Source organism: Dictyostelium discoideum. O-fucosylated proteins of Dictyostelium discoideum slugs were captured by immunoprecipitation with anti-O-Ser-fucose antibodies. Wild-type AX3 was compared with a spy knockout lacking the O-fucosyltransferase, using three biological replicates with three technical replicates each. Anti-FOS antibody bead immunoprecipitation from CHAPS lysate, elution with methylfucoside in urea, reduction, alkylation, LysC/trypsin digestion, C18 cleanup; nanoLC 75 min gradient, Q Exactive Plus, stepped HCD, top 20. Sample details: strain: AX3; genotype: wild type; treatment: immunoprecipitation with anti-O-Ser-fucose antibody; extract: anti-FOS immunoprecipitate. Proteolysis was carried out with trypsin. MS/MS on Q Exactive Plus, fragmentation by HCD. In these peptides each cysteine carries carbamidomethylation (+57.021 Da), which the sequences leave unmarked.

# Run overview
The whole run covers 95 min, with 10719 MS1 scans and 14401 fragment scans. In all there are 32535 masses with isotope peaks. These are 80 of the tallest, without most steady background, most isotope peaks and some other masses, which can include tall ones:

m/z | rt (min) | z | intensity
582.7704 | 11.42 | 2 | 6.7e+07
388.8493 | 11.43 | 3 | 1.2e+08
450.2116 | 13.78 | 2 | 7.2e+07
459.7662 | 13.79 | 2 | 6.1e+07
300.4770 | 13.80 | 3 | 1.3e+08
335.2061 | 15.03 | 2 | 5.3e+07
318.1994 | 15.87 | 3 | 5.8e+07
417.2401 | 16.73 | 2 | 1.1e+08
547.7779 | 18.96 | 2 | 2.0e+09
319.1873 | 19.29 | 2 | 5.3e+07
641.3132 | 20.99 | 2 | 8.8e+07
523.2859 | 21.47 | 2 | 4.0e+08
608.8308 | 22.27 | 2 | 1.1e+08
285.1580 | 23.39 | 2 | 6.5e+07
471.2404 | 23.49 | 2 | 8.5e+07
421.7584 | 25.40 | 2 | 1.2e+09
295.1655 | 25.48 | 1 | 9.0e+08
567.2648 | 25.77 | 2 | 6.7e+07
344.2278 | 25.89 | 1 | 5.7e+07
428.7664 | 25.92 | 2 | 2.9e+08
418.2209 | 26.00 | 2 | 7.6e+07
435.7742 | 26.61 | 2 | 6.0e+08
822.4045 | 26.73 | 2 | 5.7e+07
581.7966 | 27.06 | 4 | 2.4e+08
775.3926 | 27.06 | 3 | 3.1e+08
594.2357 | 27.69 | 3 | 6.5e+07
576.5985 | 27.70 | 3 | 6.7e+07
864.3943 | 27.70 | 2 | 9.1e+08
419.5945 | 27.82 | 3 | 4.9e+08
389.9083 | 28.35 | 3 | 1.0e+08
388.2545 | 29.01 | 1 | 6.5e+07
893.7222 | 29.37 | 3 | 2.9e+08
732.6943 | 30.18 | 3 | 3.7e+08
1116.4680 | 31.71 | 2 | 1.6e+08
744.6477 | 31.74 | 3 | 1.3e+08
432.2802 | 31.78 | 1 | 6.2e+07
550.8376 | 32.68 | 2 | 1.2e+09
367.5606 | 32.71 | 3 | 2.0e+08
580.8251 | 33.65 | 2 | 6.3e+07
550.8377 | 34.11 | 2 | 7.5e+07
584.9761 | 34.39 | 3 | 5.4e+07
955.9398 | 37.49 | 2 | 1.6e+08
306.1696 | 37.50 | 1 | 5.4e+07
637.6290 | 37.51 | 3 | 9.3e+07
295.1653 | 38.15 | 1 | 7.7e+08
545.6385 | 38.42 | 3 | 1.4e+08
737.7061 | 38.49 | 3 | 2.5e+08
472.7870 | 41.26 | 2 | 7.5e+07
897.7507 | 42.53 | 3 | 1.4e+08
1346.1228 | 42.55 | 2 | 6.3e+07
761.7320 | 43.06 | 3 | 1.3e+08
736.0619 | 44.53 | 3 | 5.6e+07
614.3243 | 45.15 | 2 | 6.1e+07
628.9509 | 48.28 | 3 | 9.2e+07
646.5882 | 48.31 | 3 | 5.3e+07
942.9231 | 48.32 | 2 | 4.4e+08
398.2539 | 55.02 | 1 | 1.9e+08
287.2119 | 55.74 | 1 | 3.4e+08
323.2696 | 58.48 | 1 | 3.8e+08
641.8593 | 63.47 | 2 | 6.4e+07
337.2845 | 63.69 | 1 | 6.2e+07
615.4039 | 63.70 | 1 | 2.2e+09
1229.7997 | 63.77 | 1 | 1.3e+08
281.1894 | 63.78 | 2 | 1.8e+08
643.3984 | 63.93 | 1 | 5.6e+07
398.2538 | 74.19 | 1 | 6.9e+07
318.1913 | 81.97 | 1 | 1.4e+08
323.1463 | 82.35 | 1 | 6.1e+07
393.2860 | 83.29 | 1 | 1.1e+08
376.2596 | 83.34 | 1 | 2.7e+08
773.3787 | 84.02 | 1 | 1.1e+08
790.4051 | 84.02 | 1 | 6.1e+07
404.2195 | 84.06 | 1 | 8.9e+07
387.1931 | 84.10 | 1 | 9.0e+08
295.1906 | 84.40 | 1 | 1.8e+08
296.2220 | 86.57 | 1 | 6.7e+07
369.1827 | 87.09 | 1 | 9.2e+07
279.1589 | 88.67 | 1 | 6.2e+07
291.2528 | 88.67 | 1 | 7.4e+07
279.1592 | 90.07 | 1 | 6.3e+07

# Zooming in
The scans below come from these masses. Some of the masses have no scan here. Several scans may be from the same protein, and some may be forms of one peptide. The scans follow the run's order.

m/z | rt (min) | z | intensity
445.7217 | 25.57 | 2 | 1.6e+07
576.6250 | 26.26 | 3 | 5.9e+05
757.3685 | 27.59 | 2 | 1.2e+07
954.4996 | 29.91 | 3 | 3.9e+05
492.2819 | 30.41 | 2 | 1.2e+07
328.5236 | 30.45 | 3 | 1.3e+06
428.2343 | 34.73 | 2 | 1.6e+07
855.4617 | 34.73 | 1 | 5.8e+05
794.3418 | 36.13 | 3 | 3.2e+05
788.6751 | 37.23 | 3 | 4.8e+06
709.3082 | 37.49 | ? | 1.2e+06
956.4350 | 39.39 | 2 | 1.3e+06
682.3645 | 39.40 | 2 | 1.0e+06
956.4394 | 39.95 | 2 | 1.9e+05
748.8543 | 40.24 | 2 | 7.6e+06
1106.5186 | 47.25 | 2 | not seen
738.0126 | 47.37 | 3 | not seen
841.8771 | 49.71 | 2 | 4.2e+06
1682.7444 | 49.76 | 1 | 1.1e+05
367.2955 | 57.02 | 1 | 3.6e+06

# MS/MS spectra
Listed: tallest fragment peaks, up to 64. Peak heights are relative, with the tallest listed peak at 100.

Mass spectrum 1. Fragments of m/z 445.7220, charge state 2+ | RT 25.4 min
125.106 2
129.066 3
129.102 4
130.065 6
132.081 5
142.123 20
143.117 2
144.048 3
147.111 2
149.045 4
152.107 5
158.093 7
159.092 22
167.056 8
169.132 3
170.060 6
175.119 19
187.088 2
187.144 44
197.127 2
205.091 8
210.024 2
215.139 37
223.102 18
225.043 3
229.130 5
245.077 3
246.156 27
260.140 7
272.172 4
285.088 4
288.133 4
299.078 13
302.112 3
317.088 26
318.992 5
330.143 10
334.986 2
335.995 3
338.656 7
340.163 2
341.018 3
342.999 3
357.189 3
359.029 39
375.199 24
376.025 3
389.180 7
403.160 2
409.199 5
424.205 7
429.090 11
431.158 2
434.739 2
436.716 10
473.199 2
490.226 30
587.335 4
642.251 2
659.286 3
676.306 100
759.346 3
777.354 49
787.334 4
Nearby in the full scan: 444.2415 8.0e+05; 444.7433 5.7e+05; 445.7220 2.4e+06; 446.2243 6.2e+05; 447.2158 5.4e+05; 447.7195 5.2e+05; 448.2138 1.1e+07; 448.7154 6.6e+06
What each peak is: 158.093 y1-NH3, 159.092 W immonium, 175.119 y1, 187.144 a2, 197.127 b2-H2O, 215.139 b2, 229.130 y2-NH3, 245.077 int DE, 246.156 y2, 260.140 int TW-CO, 288.133 int TW, 302.112 int WD, 330.143 y5-NH3++, 338.656 y5++, 357.189 y3-H2O, 375.199 y3, 389.180 y6++, 403.160 int TWD, 431.158 int WDE, 436.716 prec-H2O++, 473.199 y4-NH3, 490.226 y4, 659.286 y5-NH3, 676.306 y5, 759.346 y6-H2O, 777.354 y6
Assignment: ITWDEAR [0.99]
Protein: Calcium-binding protein 4a (cbpD1, Q54RF4) (or a close relative)

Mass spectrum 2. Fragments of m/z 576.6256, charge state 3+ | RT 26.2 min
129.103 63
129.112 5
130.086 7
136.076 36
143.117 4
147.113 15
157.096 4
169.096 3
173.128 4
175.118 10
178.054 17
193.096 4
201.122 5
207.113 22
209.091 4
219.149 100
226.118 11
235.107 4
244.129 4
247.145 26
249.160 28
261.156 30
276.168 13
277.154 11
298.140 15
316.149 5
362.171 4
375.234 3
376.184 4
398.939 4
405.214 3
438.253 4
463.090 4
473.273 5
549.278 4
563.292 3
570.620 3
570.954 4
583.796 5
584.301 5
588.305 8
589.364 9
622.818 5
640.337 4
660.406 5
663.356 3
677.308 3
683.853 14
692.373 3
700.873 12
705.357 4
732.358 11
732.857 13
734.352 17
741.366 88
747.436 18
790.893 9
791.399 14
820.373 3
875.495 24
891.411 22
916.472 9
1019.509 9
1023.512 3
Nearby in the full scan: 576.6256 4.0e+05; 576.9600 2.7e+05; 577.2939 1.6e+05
What each peak is: 129.103 y1-H2O, 130.086 y1-NH3, 147.113 y1, 173.128 int SI-CO, 201.122 int SI, 219.149 a2, 244.129 y2-NH3, 247.145 b2, 261.156 y2, 298.140 int DSI-H2O, 316.149 int DSI, 362.171 b3, 376.184 y3, 570.620 prec-H2O+++, 570.954 prec-NH3+++, 583.796 y10++, 584.301 y10++ isotope, 640.337 y11++, 683.853 y12++, 705.357 y6, 732.358 y13-H2O++, 732.857 y13-NH3++, 734.352 b13++, 741.366 y13++, 790.893 y14++, 791.399 y14++ isotope, 820.373 y7, 891.411 y8, 1019.509 y9, 1023.512 b9
Assignment: FVDSIFKADSNKDNK [0.99]
Protein: Calcium-binding protein 4a (cbpD1, Q54RF4)

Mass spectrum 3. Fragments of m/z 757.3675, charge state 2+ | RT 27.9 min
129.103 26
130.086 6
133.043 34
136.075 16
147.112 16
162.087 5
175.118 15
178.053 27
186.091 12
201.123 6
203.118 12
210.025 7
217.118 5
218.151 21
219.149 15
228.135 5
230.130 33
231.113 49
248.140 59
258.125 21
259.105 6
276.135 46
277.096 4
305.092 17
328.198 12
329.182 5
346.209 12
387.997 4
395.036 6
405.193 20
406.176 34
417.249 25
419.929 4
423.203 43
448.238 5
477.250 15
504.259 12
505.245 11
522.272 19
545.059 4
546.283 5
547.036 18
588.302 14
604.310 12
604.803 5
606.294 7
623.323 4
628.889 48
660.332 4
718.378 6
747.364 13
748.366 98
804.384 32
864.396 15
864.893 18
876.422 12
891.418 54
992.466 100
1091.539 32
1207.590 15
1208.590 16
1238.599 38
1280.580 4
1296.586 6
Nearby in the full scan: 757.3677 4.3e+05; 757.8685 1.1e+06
What each peak is: 129.103 y1-H2O, 130.086 y1-NH3, 147.112 y1, 201.123 y2-NH3, 218.151 y2, 248.140 a2, 258.125 b2-H2O, 259.105 b2-NH3, 276.135 b2, 328.198 y3-H2O, 329.182 y3-NH3, 346.209 y3, 405.193 b3-H2O, 406.176 b3-NH3, 417.249 y4, 423.203 b3, 504.259 b4-H2O, 505.245 b4-NH3, 522.272 b4, 546.283 y5, 606.294 b5-NH3, 623.323 b5, 660.332 y6, 747.364 y7, 748.366 prec-H2O++, 804.384 y8, 891.418 y9, 992.466 y10, 1091.539 y11, 1238.599 y12, 1296.586 b12
Assignment: QFFVTSGSNEAQAK [0.99]
Protein: Calcium-binding protein 4a (cbpD1, Q54RF4)

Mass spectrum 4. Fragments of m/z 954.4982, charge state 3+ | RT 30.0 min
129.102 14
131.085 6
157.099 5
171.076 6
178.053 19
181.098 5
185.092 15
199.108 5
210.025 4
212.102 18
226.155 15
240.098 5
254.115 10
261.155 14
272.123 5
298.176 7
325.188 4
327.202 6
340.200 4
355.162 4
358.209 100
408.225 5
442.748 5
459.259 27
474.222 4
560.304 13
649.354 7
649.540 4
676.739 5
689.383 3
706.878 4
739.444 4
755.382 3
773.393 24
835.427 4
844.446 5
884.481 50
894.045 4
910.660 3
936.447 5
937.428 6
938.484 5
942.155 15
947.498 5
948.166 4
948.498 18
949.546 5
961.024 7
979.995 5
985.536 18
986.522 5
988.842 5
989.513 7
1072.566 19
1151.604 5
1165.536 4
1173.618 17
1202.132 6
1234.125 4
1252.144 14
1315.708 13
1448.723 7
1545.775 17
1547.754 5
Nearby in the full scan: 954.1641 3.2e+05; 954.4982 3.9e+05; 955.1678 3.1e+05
What each peak is: 129.102 y1-H2O, 157.099 int SP-CO, 181.098 int TP-H2O, 185.092 int SP, 199.108 int TP, 212.102 int PN, 226.155 int PK, 254.115 int SPS-H2O, 261.155 y3, 272.123 int SPS, 298.176 b3-H2O, 325.188 int PNL, 327.202 int TPK, 340.200 y4-H2O, 358.209 y4, 442.748 y9++, 459.259 y5, 474.222 int PSSTT, 560.304 y6, 649.354 b13-H2O++, 706.878 b14++, 739.444 b7, 773.393 y16++, 835.427 b17-H2O++, 844.446 b17++, 884.481 y9, 938.484 b19++, 948.166 prec-H2O+++, 948.498 prec-NH3+++, 979.995 b20-H2O++, 985.536 y10, 1072.566 y11, 1173.618 y12, 1252.144 b25++, 1315.708 b13, 1448.723 y15, 1545.775 y16
Assignment: LTTPKPTISTSTSPSSTTSTPNLTTPGGK at M+1 [0.90]
Protein: Uncharacterized protein (DDB_G0281279, Q54U48)

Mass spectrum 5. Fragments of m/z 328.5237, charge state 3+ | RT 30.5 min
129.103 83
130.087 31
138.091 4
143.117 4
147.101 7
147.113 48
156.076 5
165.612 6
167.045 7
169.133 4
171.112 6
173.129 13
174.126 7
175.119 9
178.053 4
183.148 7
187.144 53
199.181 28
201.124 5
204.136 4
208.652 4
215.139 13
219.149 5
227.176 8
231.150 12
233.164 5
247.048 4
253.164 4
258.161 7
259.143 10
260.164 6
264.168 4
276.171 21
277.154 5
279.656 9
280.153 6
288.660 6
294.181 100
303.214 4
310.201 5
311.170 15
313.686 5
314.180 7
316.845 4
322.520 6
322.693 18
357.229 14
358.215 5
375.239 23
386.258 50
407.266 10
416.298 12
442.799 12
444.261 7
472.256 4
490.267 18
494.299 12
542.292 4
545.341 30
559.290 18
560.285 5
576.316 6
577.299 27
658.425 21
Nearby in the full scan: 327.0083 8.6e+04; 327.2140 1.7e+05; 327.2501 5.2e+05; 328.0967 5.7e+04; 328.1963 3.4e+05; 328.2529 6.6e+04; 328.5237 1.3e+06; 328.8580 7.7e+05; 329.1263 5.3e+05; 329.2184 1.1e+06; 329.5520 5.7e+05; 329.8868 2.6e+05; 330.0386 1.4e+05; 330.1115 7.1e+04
What each peak is: 129.103 y1-H2O, 130.087 y1-NH3, 147.113 y1, 204.136 y3++, 258.161 b2-H2O, 259.143 b2-NH3, 276.171 b2, 277.154 y2-NH3, 294.181 y2, 322.520 prec-H2O+++, 357.229 b3-H2O, 358.215 b3-NH3, 375.239 b3, 407.266 y3, 472.256 b4-H2O, 490.267 b4, 494.299 y4, 559.290 b5-H2O, 577.299 b5
Assignment: KFVDSIFK [0.99]
Protein: Calcium-binding protein 4a (cbpD1, Q54RF4)

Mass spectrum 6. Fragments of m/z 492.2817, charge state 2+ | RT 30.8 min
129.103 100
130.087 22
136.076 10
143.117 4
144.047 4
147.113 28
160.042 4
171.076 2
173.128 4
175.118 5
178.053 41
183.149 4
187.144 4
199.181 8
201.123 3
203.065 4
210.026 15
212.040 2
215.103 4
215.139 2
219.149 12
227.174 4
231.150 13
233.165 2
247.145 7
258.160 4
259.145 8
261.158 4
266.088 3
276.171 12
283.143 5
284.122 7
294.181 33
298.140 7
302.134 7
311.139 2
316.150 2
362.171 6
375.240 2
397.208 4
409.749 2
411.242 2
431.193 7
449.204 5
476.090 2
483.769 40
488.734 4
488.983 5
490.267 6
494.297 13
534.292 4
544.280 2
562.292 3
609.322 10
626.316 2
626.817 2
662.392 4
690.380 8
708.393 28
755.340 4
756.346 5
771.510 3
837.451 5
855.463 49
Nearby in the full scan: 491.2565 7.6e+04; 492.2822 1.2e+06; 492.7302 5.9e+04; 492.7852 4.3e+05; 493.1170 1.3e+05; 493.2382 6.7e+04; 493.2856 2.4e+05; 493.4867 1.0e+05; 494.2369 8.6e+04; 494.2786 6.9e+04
The same neutral mass as scan 5, in a different charge state and at about the same time. Shared peaks include scan 5's b2, b3, b4, y1, y2 and y4.
What each peak is: 129.103 y1-H2O, 130.087 y1-NH3, 147.113 y1, 173.128 int SI-CO, 201.123 int SI, 203.065 int DS, 215.103 int VD, 219.149 int FV-CO, 233.165 int IF-CO, 247.145 int FV, 258.160 b2-H2O, 259.145 b2-NH3, 261.158 int IF, 276.171 b2, 284.122 int VDS-H2O, 294.181 y2, 298.140 int DSI-H2O, 302.134 int VDS, 316.150 int DSI, 362.171 int FVD, 375.240 b3, 449.204 int FVDS, 483.769 prec-NH3++, 490.267 b4, 494.297 y4, 609.322 y5, 662.392 a6, 690.380 b6, 708.393 y6, 837.451 b7, 855.463 y7
Assignment: KFVDSIFK [0.99]
Protein: Calcium-binding protein 4a (cbpD1, Q54RF4)

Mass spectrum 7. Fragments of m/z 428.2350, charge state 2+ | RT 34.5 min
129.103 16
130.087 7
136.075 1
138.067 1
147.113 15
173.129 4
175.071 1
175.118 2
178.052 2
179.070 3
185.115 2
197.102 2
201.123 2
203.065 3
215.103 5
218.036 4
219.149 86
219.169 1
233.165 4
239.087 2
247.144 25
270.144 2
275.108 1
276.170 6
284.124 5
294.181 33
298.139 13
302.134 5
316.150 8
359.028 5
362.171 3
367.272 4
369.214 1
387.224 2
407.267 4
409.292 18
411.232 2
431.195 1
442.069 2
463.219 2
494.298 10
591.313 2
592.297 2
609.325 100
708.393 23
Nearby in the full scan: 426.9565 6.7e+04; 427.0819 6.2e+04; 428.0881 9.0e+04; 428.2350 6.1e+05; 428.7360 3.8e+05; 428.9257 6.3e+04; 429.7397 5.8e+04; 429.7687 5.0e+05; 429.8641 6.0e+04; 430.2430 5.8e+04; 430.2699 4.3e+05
Relative to scan 6, this peptide measures about 128.09 Da lighter. The peaks in common include that scan's y1, y2, y4, y5 and y6. Shifted by that mass: that scan's b3 to 247.144 (b2 here), b4 to 362.171 (b3 here).
What each peak is: 129.103 y1-H2O, 130.087 y1-NH3, 147.113 y1, 173.129 int SI-CO, 175.071 int DS-CO, 201.123 int SI, 203.065 int DS, 215.103 int VD, 219.149 a2, 247.144 b2, 276.170 y2-H2O, 284.124 int VDS-H2O, 294.181 y2, 298.139 int DSI-H2O, 302.134 int VDS, 316.150 int DSI, 362.171 b3, 407.267 y3, 431.195 b4-H2O, 463.219 int DSIF, 494.298 y4, 591.313 y5-H2O, 592.297 y5-NH3, 609.325 y5, 708.393 y6
Assignment: FVDSIFK [0.99]
Protein: Calcium-binding protein 4a (cbpD1, Q54RF4)

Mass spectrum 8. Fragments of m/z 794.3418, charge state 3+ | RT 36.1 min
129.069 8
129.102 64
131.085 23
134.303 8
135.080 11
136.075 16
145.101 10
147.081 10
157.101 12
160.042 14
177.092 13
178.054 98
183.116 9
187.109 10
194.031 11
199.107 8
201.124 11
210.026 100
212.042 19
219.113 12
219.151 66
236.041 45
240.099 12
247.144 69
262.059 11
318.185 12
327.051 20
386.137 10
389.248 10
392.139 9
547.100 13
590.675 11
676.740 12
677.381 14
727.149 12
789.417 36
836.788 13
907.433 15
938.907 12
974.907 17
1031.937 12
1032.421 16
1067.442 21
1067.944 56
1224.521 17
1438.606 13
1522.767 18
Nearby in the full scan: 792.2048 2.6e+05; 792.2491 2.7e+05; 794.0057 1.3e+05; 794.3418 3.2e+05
What each peak is: 219.151 a2, 247.144 b2, 318.185 b3, 389.248 y3, 677.381 y5, 907.433 y7, 974.907 y16++, 1031.937 y17++, 1067.442 y18++, 1067.944 y18++ isotope, 1224.521 y10, 1438.606 y12
Assignment: VFANSM[Oxidation]FEDVDSDDDKCITR at M+1 [0.90]
Protein: Calcium-binding protein 4a (cbpD1, Q54RF4)

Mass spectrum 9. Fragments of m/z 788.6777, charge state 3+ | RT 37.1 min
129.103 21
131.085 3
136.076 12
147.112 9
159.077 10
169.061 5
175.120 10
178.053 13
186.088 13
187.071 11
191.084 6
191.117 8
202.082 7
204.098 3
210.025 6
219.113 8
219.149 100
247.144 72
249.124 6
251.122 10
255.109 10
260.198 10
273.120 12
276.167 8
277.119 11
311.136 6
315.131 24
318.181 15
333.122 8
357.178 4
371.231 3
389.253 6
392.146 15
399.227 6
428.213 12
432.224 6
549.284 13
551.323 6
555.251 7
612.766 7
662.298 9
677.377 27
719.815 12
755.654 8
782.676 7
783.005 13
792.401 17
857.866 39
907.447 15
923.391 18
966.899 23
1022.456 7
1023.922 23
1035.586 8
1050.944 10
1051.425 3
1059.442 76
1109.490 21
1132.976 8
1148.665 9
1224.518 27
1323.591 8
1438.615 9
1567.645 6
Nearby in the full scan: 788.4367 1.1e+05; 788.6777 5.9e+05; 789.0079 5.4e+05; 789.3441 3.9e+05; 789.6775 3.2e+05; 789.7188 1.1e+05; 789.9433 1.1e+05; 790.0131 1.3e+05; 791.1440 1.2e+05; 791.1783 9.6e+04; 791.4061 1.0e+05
What each peak is: 175.120 y1, 186.088 int AN, 191.117 int FA-CO, 202.082 int NS, 219.113 int FA, 219.149 a2, 247.144 b2, 249.124 int FE-CO, 255.109 int ANS-H2O, 273.120 int ANS, 276.167 y2, 277.119 int FE, 318.181 b3, 333.122 int NSM, 389.253 y3, 392.146 int FED, 432.224 b4, 549.284 y4, 555.251 y9++, 612.766 y10++, 662.298 y11++, 677.377 y5, 719.815 y12++, 755.654 y19+++, 782.676 prec-H2O+++, 783.005 prec-NH3+++, 792.401 y6, 857.866 y14++, 923.391 y15++, 966.899 y16++, 1022.456 y8, 1023.922 y17++, 1059.442 y18++, 1109.490 y9, 1132.976 y19++, 1224.518 y10, 1323.591 y11, 1438.615 y12, 1567.645 y13
Assignment: VFANSMFEDVDSDDDKCITR [0.99]
Protein: Calcium-binding protein 4a (cbpD1, Q54RF4)

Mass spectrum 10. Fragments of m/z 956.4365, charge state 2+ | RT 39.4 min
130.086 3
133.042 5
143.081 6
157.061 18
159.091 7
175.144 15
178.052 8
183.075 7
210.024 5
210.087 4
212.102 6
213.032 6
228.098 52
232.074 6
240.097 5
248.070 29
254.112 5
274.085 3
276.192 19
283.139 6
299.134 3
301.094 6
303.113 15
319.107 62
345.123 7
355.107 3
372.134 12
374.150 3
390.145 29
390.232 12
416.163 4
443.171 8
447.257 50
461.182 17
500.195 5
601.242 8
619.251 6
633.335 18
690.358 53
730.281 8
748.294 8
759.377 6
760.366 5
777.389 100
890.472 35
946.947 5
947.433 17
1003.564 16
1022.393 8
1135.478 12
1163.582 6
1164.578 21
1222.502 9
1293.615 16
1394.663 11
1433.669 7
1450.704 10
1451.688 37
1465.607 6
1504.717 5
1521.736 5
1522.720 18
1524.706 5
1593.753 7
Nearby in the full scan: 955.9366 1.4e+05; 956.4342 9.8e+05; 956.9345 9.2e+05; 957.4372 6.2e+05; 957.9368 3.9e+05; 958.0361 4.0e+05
What each peak is: 633.335 y7, 690.358 y8, 759.377 y9-H2O, 760.366 y9-NH3, 777.389 y9, 947.433 prec-H2O++, 1135.478 b9
Assignment: KDRDNYNNN[Deamidated]SGGGGSSIR [0.55]; or something unlisted [0.45]
Protein: mRNA cap guanine-N(7) methyltransferase (DDB_G0278479, Q54Y13), if the peptide is right

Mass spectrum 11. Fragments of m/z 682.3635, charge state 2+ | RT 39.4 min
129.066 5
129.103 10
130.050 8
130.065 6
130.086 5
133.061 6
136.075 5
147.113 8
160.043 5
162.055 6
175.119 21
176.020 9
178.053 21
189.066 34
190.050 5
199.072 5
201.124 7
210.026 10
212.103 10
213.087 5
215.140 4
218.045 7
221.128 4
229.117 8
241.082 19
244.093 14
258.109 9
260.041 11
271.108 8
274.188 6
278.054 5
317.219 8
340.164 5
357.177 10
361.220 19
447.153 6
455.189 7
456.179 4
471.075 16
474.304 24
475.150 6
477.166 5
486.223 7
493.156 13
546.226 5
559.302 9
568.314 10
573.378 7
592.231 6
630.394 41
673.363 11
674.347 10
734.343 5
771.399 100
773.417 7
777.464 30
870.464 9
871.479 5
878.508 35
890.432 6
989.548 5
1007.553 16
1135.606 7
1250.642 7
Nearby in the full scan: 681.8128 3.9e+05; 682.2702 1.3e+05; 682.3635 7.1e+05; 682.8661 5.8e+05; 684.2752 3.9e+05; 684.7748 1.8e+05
What each peak is: 175.119 y1, 201.124 a2, 229.117 b2, 274.188 y2, 357.177 b3, 361.220 y3, 474.304 y4, 486.223 b4, 559.302 y10-H2O++, 568.314 y10++, 573.378 y5, 630.394 y6, 673.363 prec-H2O++, 734.343 b6, 777.464 y7, 878.508 y8, 890.432 b8, 989.548 y9-H2O, 1007.553 y9, 1135.606 y10, 1250.642 y11
Assignment: IDQETFGVLSVR [0.99]
Protein: Uncharacterized protein (DDB_G0281279, Q54U48)

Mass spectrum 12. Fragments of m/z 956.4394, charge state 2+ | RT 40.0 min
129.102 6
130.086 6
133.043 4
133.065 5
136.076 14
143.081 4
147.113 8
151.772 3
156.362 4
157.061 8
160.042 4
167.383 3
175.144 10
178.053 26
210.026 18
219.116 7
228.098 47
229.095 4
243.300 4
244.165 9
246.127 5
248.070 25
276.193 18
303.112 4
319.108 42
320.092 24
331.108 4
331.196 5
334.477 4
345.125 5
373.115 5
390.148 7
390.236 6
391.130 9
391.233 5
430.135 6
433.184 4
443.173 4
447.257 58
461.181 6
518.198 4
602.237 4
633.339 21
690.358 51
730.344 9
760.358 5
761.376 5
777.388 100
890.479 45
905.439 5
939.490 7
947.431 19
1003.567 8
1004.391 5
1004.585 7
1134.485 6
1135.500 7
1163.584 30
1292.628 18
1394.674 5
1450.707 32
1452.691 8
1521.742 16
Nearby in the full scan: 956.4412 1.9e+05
What each peak is: 136.076 Y immonium, 229.095 int GGGG, 633.339 y7, 690.358 y8, 760.358 y9-NH3, 777.388 y9, 947.431 prec-NH3++, 1134.485 b9
Assignment: KDRDNYNNNSGGGGSSIR at M+1 [0.60]; or something unlisted [0.40]
Protein: mRNA cap guanine-N(7) methyltransferase (DDB_G0278479, Q54Y13), if the peptide is right

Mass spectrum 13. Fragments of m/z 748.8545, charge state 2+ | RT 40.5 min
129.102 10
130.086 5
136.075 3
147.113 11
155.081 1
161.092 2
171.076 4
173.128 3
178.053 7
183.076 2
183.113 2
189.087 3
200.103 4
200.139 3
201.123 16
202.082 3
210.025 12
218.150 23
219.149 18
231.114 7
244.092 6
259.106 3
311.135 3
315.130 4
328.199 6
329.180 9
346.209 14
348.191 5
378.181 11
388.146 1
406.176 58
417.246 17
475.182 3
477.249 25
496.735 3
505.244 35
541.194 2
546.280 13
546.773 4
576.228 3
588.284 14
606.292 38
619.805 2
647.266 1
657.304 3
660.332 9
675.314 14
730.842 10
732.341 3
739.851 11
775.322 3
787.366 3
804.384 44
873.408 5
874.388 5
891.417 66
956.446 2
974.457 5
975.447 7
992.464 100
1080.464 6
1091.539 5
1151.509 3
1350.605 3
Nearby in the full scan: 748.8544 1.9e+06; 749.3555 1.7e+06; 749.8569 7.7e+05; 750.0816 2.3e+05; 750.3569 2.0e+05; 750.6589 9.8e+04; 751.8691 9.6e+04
Relative to scan 3, the neutral mass is about 17.03 Da lighter. Recurring here: scan 3's y2, y3, y4, y6, y8, y9, y10 and y11. Moved by the same mass: that scan's b2 to 259.106, b3 to 406.176, b4 to 505.244, b5 to 606.292.
What each peak is: 129.102 y1-H2O, 130.086 y1-NH3, 147.113 y1, 161.092 int TS-CO, 171.076 int TS-H2O, 189.087 int TS, 200.103 int AQ, 200.139 y2-H2O, 201.123 y2-NH3, 202.082 int SN, 218.150 y2, 231.114 a2, 244.092 int NE, 259.106 b2, 315.130 int NEA, 328.199 y3-H2O, 329.180 y3-NH3, 346.209 y3, 348.191 int FVT, 378.181 a3, 388.146 int GSNE, 406.176 b3, 417.246 y4, 477.249 a4, 496.735 y10++, 505.244 b4, 588.284 b5-H2O, 606.292 b5, 619.805 y12++, 660.332 y6, 675.314 b6-H2O, 732.341 b7-H2O, 739.851 prec-H2O++, 787.366 y8-NH3, 804.384 y8, 873.408 y9-H2O, 874.388 y9-NH3, 891.417 y9, 974.457 y10-H2O, 975.447 y10-NH3, 992.464 y10, 1080.464 b10, 1091.539 y11, 1151.509 b11, 1350.605 b13
Assignment: [Gln->pyro-Glu]-QFFVTSGSNEAQAK [0.99]
Protein: Calcium-binding protein 4a (cbpD1, Q54RF4)

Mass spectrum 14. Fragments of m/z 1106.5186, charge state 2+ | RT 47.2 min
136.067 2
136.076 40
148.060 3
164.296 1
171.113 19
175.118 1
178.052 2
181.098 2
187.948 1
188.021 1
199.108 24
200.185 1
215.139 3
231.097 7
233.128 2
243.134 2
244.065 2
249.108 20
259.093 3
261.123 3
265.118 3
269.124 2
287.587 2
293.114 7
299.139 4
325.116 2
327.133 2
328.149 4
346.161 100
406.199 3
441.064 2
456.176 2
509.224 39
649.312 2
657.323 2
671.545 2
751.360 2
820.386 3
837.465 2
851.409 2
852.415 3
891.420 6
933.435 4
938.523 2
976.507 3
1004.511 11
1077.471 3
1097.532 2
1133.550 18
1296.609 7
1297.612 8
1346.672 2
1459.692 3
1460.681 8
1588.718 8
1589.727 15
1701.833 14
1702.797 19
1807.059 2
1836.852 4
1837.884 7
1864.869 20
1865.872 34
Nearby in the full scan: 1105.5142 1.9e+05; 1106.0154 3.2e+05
What each peak is: 136.076 Y immonium, 148.060 y1, 171.113 int PT-CO, 181.098 int PT-H2O, 199.108 int PT, 215.139 int EL-CO, 231.097 a2, 233.128 int YP-CO, 243.134 int EL, 249.108 y2, 259.093 b2, 261.123 int YP, 265.118 int EY-CO, 293.114 int EY, 299.139 int YY-CO, 327.133 int YY, 328.149 y3-H2O, 346.161 y3, 406.199 int IEY, 456.176 int EYY, 509.224 y4, 657.323 b5, 751.360 y6, 820.386 b6, 851.409 b13++, 891.420 b7, 976.507 a8, 1004.511 b8, 1077.471 y8, 1133.550 b9, 1296.609 b10, 1297.612 b10 isotope, 1459.692 b11, 1588.718 b12, 1589.727 b12 isotope, 1701.833 b13, 1864.869 b14, 1865.872 b14 isotope
Assignment: EELREYAIEYYEIYPTE at M+2 [0.99]
Protein: Calcium-binding protein 4a (cbpD1, Q54RF4)

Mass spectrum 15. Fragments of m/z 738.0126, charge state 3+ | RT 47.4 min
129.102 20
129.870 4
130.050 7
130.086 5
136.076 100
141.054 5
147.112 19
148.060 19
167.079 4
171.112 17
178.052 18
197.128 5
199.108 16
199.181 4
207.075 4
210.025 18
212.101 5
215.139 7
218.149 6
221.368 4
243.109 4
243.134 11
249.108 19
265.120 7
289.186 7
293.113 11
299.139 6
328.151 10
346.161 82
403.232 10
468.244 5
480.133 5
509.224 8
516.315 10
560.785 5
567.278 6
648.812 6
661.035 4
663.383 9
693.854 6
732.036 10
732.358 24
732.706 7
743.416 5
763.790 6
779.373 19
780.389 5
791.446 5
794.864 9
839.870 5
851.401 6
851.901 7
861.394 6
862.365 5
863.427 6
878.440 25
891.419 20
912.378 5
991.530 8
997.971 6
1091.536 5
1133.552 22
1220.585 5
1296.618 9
What each peak is: 130.050 y1-H2O, 136.076 Y immonium, 148.060 y1, 171.112 int PT-CO, 199.108 int PT, 215.139 int EL-CO, 243.134 int EL, 249.108 y2, 265.120 int EY-CO, 293.113 int EY, 328.151 y3-H2O, 346.161 y3, 509.224 y4, 567.278 b9++, 648.812 b10++, 794.864 b12++, 851.401 b13++, 851.901 b13++ isotope, 863.427 a7, 891.419 b7, 1133.552 b9, 1296.618 b10
Assignment: EELREYAIEYYEIYPTE at M+2 [0.99]
Protein: Calcium-binding protein 4a (cbpD1, Q54RF4)

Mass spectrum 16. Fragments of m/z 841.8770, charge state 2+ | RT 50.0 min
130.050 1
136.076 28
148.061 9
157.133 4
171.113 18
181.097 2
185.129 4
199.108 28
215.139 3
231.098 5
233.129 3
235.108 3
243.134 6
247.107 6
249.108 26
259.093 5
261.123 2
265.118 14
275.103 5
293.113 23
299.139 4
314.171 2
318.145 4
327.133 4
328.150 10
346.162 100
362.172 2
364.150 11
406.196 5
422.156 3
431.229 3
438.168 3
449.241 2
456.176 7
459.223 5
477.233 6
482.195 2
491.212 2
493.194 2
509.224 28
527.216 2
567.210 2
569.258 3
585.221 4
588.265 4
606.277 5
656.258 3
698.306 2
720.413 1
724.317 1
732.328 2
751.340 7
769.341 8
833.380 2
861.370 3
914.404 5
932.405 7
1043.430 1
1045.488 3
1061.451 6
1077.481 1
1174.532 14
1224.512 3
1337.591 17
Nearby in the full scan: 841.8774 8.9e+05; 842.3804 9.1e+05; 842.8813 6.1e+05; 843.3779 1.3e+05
What each peak is: 130.050 y1-H2O, 136.076 Y immonium, 148.061 y1, 157.133 int AI-CO, 171.113 int PT-CO, 181.097 int PT-H2O, 185.129 int AI, 199.108 int PT, 215.139 int IE-CO, 231.098 y2-H2O, 233.129 int YP-CO, 235.108 int YA, 243.134 int IE, 249.108 y2, 261.123 int YP, 265.118 a2, 275.103 b2-H2O, 293.113 b2, 299.139 int YY-CO, 314.171 int AIE, 327.133 int YY, 328.150 y3-H2O, 346.162 y3, 362.172 int YPT, 364.150 b3, 406.196 int IEY, 438.168 int EYY-H2O, 449.241 a4, 456.176 int EYY, 459.223 b4-H2O, 477.233 b4, 491.212 y4-H2O, 509.224 y4, 569.258 int IEYY, 585.221 int EYYE, 588.265 b5-H2O, 606.277 b5, 769.341 b6, 932.405 b7, 1043.430 b8-H2O, 1061.451 b8, 1077.481 y8, 1174.532 b9, 1337.591 b10
Assignment: EYAIEYYEIYPTE [0.99]
Protein: Calcium-binding protein 4a (cbpD1, Q54RF4)

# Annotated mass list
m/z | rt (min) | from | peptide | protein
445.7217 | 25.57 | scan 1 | ITWDEAR | cbpD1 (or a close relative)
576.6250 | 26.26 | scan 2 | FVDSIFKADSNKDNK | cbpD1
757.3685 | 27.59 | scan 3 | QFFVTSGSNEAQAK | cbpD1
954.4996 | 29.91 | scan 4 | LTTPKPTISTSTSPSSTTSTPNLTTPGGK at M+1 | Uncharacterized protein (Q54U48)
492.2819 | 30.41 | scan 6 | KFVDSIFK | cbpD1
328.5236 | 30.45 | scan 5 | KFVDSIFK | cbpD1
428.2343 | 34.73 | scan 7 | FVDSIFK | cbpD1
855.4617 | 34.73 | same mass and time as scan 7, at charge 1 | FVDSIFK | cbpD1
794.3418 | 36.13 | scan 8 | VFANSM[Oxidation]FEDVDSDDDKCITR at M+1 | cbpD1
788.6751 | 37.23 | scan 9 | VFANSMFEDVDSDDDKCITR | cbpD1
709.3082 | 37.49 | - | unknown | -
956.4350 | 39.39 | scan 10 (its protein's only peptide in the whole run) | KDRDNYNNN[Deamidated]SGGGGSSIR (uncertain) | mRNA cap guanine-N(7) methyltransferase (Q54Y13), if the peptide is right (rests on one peptide)
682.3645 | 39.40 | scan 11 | IDQETFGVLSVR | Uncharacterized protein (Q54U48)
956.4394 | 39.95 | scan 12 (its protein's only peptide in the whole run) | KDRDNYNNNSGGGGSSIR at M+1 (uncertain) | mRNA cap guanine-N(7) methyltransferase (Q54Y13), if the peptide is right (rests on one peptide)
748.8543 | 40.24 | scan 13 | [Gln->pyro-Glu]-QFFVTSGSNEAQAK | cbpD1
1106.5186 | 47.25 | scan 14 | EELREYAIEYYEIYPTE at M+2 | cbpD1
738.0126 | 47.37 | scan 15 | EELREYAIEYYEIYPTE at M+2 | cbpD1
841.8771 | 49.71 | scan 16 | EYAIEYYEIYPTE | cbpD1
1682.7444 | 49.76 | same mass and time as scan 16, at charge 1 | EYAIEYYEIYPTE | cbpD1
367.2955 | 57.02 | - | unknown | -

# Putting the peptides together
- Scans 1, 2, 3, 5, 6, 7, 8, 9, 13, 14, 15 and 16: 8 peptides of Calcium-binding protein 4a (cbpD1, Q54RF4). These scans cover residues 89-162 of its 162 residues. 1 of the peptides could also come from a close relative.
- Scans 4 and 11: 2 peptides of Uncharacterized protein (DDB_G0281279, Q54U48). These scans cover residues 88-116 and 622-633 of its 678 residues.